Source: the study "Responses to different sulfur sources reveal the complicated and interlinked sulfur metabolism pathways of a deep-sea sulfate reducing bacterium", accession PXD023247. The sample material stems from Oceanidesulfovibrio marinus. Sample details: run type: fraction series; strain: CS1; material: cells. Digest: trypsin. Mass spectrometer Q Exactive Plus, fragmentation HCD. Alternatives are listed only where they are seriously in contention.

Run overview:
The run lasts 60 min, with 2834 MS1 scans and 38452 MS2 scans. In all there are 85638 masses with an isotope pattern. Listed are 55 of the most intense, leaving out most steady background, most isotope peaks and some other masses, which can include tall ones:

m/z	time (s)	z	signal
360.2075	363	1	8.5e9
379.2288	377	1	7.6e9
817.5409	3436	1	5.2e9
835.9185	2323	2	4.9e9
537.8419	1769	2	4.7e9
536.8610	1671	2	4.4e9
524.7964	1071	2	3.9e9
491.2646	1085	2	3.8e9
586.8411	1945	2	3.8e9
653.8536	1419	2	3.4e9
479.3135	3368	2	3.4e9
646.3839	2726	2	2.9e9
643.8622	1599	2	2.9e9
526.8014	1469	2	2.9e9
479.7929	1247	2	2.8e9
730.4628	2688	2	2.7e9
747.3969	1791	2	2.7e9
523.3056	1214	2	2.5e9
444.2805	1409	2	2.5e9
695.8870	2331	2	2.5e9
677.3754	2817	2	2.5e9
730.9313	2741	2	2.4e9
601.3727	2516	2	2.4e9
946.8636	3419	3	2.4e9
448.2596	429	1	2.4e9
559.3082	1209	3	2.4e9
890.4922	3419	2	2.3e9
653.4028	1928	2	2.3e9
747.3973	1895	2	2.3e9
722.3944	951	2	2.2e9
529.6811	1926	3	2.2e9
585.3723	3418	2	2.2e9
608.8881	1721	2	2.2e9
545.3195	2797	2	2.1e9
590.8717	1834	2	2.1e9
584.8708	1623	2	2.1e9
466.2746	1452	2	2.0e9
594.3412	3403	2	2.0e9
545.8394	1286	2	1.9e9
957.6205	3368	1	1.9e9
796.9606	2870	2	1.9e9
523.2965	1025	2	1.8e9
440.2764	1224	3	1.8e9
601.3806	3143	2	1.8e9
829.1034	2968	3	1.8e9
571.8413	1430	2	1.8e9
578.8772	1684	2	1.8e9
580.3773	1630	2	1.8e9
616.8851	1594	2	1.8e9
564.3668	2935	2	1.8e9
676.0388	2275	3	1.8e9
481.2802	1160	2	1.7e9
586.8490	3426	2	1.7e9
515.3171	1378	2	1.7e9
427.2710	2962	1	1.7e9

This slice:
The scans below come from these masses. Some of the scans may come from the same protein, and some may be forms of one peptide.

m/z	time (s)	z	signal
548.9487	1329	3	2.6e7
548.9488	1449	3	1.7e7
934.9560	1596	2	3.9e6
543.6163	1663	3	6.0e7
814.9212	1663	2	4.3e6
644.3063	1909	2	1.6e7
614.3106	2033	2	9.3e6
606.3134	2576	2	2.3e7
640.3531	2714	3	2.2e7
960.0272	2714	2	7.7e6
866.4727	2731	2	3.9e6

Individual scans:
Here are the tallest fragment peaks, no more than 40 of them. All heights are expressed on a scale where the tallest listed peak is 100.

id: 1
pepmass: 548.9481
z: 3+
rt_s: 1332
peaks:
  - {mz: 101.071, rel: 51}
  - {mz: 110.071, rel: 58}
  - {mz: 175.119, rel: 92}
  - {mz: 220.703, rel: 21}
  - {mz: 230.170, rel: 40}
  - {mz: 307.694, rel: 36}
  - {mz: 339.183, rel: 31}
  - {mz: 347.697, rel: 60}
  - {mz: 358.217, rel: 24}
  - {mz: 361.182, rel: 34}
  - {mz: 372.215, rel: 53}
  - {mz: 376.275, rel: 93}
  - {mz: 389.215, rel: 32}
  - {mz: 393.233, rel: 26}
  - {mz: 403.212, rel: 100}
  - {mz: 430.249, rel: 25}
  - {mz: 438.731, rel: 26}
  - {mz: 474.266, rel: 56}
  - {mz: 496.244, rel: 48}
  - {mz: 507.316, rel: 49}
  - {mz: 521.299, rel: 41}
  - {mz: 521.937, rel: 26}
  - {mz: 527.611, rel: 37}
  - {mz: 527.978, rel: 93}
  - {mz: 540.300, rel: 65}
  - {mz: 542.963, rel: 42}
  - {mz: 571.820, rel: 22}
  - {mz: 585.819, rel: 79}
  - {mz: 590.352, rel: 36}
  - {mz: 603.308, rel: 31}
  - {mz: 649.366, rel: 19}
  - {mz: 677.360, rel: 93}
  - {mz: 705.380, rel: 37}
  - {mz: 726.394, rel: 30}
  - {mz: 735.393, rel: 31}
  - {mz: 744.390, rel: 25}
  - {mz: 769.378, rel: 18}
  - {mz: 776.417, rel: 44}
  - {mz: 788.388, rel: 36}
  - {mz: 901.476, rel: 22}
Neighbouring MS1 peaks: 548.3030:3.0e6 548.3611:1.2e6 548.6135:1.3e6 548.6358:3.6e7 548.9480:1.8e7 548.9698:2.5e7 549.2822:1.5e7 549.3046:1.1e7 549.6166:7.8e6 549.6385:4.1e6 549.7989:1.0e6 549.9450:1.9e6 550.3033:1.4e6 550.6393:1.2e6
Peptide call: [TMT6plex]-YFHQADM[Oxidation]MK[TMT6plex] [very likely]
Fragment ions:
ion	m/z
y1	376.275
y2	507.316
y4	769.378
b1	393.233
b2	540.300
b3	677.360
b3^2	339.183
b4^2	403.212
b5^2	438.731
b6^2	496.244
y3-CH4SO	590.352
y4-CH4SO	705.380
y5-CH4SO	776.417
b4-NH3	788.388
a3	649.366
parent-CH4SO^3	527.611
Q immonium	101.071
H immonium	110.071
tag ion	230.170

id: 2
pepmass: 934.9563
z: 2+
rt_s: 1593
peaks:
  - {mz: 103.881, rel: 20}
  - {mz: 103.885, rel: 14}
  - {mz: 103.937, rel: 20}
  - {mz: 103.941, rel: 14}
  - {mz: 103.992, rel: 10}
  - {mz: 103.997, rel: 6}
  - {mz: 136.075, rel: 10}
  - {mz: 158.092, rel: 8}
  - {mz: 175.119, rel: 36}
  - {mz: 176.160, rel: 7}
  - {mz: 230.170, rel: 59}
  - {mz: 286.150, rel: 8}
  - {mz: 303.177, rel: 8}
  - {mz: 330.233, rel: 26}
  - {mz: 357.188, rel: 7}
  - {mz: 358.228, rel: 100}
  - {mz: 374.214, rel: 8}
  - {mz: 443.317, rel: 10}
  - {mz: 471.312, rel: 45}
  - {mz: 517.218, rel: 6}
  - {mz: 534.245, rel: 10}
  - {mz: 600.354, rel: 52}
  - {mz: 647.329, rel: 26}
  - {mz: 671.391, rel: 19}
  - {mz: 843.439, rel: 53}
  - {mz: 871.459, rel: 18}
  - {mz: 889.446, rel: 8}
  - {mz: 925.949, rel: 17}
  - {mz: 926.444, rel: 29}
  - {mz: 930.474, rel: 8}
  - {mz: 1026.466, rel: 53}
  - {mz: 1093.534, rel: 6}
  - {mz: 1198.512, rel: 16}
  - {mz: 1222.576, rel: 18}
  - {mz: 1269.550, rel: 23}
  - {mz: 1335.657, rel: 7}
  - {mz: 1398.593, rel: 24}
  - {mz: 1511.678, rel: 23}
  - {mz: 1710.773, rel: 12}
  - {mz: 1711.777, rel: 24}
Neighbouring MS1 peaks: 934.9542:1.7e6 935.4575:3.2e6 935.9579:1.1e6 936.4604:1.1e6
Peptide call: [TMT6plex]-QIEAGDSYELC[Carbamidomethyl]AGAR [near certain]
Fragment ions:
ion	m/z
y1	175.119
y3	303.177
y4	374.214
y5	534.245
y6	647.329
y9	1026.466
y11	1198.512
y12	1269.550
y13	1398.593
y14	1511.678
b1	358.228
b2	471.312
b3	600.354
b4	671.391
b6	843.439
b7	930.474
b8	1093.534
b9	1222.576
b10	1335.657
y1-NH3	158.092
y3-NH3	286.150
y4-NH3	357.188
y5-NH3	517.218
a1	330.233
a2	443.317
parent-H2O^2	925.949
parent-NH3^2	926.444
Y immonium	136.075
tag ion	230.170

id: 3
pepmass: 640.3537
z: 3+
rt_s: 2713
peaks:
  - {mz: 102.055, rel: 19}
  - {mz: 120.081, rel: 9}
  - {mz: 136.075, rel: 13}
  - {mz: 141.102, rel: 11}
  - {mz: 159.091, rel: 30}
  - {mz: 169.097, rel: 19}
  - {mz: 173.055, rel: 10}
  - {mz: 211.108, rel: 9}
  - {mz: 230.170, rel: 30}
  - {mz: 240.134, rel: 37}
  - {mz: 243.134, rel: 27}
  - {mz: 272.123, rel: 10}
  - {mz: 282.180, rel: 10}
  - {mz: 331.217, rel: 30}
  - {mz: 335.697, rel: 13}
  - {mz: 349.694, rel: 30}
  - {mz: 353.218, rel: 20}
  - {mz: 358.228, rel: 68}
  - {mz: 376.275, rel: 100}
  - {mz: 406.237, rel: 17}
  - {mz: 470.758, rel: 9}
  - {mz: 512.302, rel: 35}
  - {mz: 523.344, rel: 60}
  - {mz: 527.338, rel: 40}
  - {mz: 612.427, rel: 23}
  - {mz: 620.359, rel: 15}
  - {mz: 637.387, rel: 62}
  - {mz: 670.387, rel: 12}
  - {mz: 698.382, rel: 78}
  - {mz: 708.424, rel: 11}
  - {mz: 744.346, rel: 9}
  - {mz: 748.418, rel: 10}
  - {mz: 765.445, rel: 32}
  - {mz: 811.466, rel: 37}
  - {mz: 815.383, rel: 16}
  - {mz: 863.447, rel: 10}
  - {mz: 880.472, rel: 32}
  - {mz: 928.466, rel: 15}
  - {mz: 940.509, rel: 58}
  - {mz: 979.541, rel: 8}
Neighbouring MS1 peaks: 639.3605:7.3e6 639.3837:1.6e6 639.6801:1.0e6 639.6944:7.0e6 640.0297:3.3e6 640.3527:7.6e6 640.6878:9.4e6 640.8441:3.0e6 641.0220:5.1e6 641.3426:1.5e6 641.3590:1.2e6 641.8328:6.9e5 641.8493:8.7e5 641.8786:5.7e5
Peptide call: [TMT6plex]-QPGWLEVDGANFK[TMT6plex] [near certain]
Fragment ions:
ion	m/z
y1	376.275
y2	523.344
y3	637.387
y4	708.424
y5	765.445
y6	880.472
y7	979.541
b1	358.228
b3	512.302
b4	698.382
b5	811.466
b6	940.509
y3-NH3	620.359
y5-NH3	748.418
y6-NH3	863.447
a4	670.387
internal DG	173.055
internal LE	243.134
internal VDG	272.123
E immonium	102.055
F immonium	120.081
W immonium	159.091
tag ion	230.170

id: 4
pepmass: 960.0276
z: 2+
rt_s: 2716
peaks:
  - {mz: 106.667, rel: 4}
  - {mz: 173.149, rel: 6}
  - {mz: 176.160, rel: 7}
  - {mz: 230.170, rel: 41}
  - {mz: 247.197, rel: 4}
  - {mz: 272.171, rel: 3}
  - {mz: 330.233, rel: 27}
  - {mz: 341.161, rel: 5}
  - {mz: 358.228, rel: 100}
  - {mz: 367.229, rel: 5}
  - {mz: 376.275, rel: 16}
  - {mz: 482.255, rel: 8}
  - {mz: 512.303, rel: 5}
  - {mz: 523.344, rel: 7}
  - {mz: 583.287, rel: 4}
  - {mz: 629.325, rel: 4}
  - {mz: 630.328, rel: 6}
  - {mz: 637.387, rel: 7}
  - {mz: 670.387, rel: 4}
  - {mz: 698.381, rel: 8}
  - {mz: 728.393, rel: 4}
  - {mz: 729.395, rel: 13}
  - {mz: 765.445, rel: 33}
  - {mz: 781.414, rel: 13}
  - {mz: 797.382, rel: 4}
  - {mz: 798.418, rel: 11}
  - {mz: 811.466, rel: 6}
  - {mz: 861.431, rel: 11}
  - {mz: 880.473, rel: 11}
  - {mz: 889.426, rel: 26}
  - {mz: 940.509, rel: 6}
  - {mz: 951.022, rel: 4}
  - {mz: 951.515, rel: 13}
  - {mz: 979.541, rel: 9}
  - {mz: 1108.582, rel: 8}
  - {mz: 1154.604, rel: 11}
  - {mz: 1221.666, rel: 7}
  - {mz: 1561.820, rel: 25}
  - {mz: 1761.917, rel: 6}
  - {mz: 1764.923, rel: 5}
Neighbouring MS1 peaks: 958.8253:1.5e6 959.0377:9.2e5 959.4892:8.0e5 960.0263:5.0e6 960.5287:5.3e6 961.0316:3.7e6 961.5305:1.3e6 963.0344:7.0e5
Same neutral mass as scan 3, in a different charge state and at about the same time. The peaks in common include that scan's b5, b6, y1, y2, y3, y5, y6 and y7.
Peptide call: [TMT6plex]-QPGWLEVDGANFK[TMT6plex] [near certain]
Fragment ions:
ion	m/z
y1	376.275
y2	523.344
y3	637.387
y5	765.445
y6	880.473
y7	979.541
y8	1108.582
y9	1221.666
y12	1561.820
y12^2	781.414
b1	358.228
b3	512.303
b4	698.381
b5	811.466
b6	940.509
b8	1154.604
a1	330.233
a4	670.387
parent-H2O^2	951.022
parent-NH3^2	951.515
internal PGW	341.161
internal PGWLE	583.287
tag ion	230.170

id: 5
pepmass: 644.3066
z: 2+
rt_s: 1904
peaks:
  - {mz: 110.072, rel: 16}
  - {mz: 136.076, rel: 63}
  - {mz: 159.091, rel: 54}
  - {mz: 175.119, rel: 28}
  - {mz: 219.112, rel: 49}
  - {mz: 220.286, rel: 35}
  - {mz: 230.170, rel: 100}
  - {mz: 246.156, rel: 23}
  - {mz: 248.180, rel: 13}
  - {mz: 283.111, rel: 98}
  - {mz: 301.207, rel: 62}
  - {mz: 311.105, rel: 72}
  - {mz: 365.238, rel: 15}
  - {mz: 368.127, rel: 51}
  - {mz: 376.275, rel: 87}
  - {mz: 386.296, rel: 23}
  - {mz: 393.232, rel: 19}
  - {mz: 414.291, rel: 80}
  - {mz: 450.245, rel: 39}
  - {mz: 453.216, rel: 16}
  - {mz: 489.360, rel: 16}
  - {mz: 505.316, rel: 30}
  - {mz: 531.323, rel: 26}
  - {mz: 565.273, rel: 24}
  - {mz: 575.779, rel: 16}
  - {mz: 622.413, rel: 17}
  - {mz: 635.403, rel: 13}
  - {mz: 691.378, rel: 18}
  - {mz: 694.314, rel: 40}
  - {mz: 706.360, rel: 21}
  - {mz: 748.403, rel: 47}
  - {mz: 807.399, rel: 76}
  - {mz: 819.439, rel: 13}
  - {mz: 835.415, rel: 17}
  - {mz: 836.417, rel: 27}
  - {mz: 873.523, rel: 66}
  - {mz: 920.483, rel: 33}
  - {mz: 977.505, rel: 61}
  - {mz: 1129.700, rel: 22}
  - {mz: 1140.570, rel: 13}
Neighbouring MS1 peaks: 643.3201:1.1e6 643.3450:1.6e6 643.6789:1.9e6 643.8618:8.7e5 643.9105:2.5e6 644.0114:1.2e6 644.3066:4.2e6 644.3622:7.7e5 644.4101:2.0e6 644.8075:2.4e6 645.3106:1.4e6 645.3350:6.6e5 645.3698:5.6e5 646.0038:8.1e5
Peptide call: M[Oxidation]YGILEDQFR [near certain]
Fragment ions:
ion	m/z
y1	175.119
y3	450.245
y4	565.273
y5	694.314
y6	807.399
y7	920.483
y8	977.505
y9	1140.570
b2	311.105
b3	368.127
a2	283.111
Y immonium	136.076

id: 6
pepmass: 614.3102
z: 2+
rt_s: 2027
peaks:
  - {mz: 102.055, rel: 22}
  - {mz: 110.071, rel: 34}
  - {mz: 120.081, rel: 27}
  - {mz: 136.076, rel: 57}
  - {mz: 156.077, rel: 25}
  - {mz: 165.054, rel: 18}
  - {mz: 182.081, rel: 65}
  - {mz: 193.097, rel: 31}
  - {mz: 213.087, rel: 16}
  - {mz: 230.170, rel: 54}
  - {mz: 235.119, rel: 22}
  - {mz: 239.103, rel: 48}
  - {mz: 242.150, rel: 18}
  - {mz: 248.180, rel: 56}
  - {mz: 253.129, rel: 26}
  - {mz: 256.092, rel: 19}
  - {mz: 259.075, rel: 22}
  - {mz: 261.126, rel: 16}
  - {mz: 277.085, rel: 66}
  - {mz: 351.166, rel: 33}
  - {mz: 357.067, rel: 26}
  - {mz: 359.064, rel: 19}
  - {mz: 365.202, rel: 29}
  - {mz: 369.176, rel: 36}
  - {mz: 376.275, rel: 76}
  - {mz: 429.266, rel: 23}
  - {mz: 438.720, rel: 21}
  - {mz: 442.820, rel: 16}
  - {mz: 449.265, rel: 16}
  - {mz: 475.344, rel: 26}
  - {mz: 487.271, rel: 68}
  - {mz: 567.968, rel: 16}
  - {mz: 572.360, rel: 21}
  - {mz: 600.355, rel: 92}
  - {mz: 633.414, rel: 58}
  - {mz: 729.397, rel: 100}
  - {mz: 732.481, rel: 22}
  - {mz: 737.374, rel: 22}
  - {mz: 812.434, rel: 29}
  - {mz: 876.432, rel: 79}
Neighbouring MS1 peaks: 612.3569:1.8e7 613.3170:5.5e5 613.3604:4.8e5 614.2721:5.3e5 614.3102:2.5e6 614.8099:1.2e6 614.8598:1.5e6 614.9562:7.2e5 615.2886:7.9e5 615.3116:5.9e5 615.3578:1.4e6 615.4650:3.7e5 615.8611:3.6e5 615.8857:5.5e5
Peptide call: [TMT6plex]-EQIEM[Oxidation]LGY [near certain]
Fragment ions:
ion	m/z
y1	182.081
y2	239.103
b2	487.271
b3	600.355
b4	729.397
b5	876.432
b5-CH4SO	812.434
a3	572.360
E immonium	102.055
Y immonium	136.076
tag ion	230.170

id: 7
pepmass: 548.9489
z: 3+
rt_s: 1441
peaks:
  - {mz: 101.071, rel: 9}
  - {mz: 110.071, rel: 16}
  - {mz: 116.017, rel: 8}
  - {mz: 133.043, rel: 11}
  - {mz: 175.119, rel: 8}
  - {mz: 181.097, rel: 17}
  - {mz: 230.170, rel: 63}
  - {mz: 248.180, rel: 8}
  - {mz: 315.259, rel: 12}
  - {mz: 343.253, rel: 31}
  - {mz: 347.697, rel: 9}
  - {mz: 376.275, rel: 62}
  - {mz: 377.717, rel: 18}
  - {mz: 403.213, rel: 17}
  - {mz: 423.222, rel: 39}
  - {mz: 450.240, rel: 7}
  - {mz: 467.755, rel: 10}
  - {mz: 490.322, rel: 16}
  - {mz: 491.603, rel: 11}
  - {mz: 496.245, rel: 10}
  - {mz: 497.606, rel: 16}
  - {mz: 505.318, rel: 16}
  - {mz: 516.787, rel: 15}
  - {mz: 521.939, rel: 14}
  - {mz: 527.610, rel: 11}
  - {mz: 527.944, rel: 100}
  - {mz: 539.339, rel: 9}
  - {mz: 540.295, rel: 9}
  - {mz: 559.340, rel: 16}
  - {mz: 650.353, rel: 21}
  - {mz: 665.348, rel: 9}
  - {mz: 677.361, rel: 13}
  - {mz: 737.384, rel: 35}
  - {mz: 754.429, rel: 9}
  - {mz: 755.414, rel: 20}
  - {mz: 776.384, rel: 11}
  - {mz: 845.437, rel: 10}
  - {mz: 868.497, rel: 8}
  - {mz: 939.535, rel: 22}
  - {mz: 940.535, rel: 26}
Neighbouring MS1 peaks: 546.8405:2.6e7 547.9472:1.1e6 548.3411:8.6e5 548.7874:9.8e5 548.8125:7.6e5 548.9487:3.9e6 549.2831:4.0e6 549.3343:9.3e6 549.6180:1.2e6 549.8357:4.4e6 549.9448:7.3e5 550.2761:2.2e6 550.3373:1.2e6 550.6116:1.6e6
The same precursor as scan 1, but 2 min later. Recurring here: scan 1's b3, b4^2, b6^2 and y1.
Peptide call: [TMT6plex]-YFHQADM[Oxidation]MK[TMT6plex] [toss-up]; [TMT6plex]-YFHQADMM[Oxidation]K[TMT6plex] [toss-up]
Positional isomers that this scan does not fully resolve.
Fragment ions (top candidate):
ion	m/z
y1	376.275
b3	677.361
b4^2	403.213
b6^2	496.245
Q immonium	101.071
H immonium	110.071
tag ion	230.170

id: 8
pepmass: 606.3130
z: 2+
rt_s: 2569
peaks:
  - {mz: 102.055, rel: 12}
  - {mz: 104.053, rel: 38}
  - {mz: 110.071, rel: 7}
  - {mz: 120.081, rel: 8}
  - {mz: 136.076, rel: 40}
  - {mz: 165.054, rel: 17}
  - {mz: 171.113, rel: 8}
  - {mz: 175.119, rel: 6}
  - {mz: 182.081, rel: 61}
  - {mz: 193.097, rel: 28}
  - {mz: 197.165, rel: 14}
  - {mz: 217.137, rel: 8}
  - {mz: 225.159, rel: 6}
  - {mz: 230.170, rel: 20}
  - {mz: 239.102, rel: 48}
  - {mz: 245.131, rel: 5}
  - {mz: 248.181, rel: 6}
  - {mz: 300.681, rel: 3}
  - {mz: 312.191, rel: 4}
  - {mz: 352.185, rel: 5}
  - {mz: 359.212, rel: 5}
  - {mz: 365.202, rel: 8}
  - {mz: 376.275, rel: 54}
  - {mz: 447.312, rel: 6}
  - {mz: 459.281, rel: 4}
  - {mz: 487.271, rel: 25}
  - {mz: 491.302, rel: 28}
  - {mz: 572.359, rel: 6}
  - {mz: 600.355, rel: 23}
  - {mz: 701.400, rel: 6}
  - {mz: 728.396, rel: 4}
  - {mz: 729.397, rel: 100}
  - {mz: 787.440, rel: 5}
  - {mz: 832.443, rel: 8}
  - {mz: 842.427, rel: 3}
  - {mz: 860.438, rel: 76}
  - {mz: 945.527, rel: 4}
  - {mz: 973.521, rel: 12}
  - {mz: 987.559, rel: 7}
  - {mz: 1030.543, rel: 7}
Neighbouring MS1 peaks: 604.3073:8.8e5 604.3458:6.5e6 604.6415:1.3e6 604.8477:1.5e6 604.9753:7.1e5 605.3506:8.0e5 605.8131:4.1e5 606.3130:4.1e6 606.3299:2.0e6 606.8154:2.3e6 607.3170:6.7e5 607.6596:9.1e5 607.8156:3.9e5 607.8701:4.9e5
Compared with scan 6, this peptide measures about 15.99 Da lighter. Recurring here: that scan's b2, b3, b4, y1 and y2. Shifted by that mass: scan 6's b5 to 860.438.
Peptide call: [TMT6plex]-EQIEMLGY [near certain]
Fragment ions:
ion	m/z
y1	182.081
y2	239.102
y3	352.185
b1	359.212
b2	487.271
b3	600.355
b4	729.397
b5	860.438
b6	973.521
b7	1030.543
b5-H2O	842.427
a2	459.281
a3	572.359
a4	701.400
a5	832.443
a6	945.527
internal LG	171.113
internal ML-CO	217.137
internal ML	245.131
E immonium	102.055
M immonium	104.053
Y immonium	136.076
tag ion	230.170

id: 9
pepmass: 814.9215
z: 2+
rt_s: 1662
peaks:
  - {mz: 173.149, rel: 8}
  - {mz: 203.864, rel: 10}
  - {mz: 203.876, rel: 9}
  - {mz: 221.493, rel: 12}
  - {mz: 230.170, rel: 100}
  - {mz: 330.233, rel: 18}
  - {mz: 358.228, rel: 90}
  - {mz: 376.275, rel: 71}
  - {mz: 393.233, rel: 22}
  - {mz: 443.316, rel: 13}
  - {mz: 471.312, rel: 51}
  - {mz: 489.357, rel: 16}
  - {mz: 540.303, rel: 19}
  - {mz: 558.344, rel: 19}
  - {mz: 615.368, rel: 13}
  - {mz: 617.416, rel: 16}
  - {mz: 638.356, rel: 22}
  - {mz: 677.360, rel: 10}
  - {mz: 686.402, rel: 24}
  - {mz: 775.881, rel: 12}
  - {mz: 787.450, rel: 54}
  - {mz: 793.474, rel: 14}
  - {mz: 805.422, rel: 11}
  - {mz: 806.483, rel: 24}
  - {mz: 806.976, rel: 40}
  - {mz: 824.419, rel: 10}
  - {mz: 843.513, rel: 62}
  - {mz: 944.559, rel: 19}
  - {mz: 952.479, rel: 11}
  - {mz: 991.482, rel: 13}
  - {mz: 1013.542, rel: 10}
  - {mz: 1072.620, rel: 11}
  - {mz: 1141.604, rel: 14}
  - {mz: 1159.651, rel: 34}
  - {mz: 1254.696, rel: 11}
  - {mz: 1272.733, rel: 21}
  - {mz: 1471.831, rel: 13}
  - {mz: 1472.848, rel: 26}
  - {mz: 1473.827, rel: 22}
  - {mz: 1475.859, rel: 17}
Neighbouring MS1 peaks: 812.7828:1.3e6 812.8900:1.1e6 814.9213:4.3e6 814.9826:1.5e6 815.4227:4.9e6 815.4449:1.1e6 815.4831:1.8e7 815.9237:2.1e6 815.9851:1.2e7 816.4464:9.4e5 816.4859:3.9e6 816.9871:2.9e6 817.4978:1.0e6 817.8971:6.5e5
Relative to scan 1, the neutral mass is about 15.99 Da lighter. Recurring here: that scan's b1, b2, b3 and y1.
Peptide call: [TMT6plex]-YFHQADMMK[TMT6plex] [near certain]
Fragment ions:
ion	m/z
y1	376.275
y3	638.356
y5	824.419
y6	952.479
b1	393.233
b2	540.303
b3	677.360
b4	805.422
b6	991.482
tag ion	230.170

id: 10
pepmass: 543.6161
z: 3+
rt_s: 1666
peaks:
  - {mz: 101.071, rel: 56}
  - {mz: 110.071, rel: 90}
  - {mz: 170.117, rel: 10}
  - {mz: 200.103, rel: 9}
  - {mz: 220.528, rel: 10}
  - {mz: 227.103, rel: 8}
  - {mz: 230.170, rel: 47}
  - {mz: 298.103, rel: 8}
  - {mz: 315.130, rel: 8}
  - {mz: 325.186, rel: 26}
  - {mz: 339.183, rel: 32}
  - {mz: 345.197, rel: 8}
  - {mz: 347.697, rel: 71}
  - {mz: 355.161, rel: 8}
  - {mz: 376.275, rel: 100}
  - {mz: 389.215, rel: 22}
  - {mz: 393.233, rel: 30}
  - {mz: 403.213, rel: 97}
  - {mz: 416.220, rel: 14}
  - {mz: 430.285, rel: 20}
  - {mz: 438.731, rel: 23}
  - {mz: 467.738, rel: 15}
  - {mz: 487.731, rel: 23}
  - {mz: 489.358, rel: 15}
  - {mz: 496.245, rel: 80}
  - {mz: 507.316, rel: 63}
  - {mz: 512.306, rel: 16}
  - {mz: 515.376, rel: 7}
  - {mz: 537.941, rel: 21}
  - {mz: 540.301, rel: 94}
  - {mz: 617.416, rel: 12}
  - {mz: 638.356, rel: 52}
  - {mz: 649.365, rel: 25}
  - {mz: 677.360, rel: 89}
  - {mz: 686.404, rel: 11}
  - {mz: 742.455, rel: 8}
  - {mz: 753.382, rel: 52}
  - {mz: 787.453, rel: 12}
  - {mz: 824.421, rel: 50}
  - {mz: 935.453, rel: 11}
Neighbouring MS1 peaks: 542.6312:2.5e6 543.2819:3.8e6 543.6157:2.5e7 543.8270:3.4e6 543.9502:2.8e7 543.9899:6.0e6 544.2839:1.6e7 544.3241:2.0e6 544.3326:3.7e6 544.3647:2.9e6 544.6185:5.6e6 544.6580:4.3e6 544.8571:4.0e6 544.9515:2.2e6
The same neutral mass as scan 9, at another charge and at about the same time. The peaks in common include that scan's b1, b2, b3, y1, y3 and y5.
Peptide call: [TMT6plex]-YFHQADMMK[TMT6plex] [near certain]
Fragment ions:
ion	m/z
y1	376.275
y2	507.316
y3	638.356
y4	753.382
y5	824.421
b1	393.233
b2	540.301
b3	677.360
b3^2	339.183
b4^2	403.213
b5^2	438.731
b6^2	496.245
y6-NH3	935.453
y6-H2O^2	467.738
b6-NH3^2	487.731
a2	512.306
a3	649.365
parent-NH3^3	537.941
internal QA	200.103
internal QAD	315.130
Q immonium	101.071
H immonium	110.071
tag ion	230.170

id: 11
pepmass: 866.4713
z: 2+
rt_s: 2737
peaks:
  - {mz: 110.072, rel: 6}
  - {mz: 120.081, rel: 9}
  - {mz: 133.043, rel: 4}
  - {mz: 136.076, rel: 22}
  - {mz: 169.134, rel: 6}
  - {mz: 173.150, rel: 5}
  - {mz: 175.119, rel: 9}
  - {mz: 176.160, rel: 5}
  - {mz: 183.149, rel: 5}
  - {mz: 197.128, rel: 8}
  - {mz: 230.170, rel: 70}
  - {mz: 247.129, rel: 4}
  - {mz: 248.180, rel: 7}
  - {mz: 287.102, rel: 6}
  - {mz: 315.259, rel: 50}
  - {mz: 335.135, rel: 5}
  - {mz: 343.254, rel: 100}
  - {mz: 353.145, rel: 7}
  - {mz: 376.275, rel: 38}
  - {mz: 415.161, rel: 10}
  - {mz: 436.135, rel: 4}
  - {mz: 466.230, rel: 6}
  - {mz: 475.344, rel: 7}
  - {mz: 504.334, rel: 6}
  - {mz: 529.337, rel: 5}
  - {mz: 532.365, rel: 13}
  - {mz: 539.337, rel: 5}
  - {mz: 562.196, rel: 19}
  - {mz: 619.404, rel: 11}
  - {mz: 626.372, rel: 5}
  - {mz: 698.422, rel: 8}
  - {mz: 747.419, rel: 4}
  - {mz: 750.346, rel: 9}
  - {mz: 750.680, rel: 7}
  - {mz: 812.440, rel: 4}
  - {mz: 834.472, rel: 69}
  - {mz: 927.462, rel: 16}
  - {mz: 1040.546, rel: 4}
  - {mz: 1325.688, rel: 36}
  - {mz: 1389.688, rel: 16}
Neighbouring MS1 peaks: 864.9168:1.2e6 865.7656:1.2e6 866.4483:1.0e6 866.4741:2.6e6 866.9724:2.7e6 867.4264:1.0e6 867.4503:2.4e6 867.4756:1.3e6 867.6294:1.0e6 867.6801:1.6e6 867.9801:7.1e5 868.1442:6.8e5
Peptide call: [TMT6plex]-IPVIM[Oxidation]EAQEVMAR [toss-up]; [TMT6plex]-IPVIMEAQEVM[Oxidation]AR [long shot]
Positional isomers that this scan does not fully resolve.
Fragment ions (top candidate):
ion	m/z
y1	175.119
y12	1389.688
b1	343.254
y12-CH4SO	1325.688
a1	315.259
parent-CH4SO^2	834.472
tag ion	230.170

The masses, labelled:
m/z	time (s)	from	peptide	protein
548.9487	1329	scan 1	[TMT6plex]-YFHQADM[Oxidation]MK[TMT6plex]	rpsD
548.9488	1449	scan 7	[TMT6plex]-YFHQADM[Oxidation]MK[TMT6plex] (site uncertain)	rpsD
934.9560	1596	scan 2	[TMT6plex]-QIEAGDSYELC[Carbamidomethyl]AGAR	ldh
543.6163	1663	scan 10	[TMT6plex]-YFHQADMMK[TMT6plex]	rpsD
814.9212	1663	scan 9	[TMT6plex]-YFHQADMMK[TMT6plex]	rpsD
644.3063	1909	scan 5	M[Oxidation]YGILEDQFR	rpsD
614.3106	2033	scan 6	[TMT6plex]-EQIEM[Oxidation]LGY	ldh
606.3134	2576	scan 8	[TMT6plex]-EQIEMLGY	ldh
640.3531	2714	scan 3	[TMT6plex]-QPGWLEVDGANFK[TMT6plex]	rpsD
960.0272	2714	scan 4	[TMT6plex]-QPGWLEVDGANFK[TMT6plex]	rpsD
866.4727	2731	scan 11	[TMT6plex]-IPVIM[Oxidation]EAQEVMAR (only a guess)	rpsD, if the peptide is right

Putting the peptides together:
- Scans 1, 3, 4, 5, 7, 9 and 10: 3 peptides of Small ribosomal subunit protein uS4 (rpsD, A0A6P1ZCP6). These scans cover residues 66-75, 77-85 and 169-181 of its 208 residues. Scan 11 may belong here too.
- Scans 2, 6 and 8: 2 peptides of L-lactate dehydrogenase (ldh, A0ABX6NJK7). These scans cover residues 62-76 and 310-317 of its 317 residues.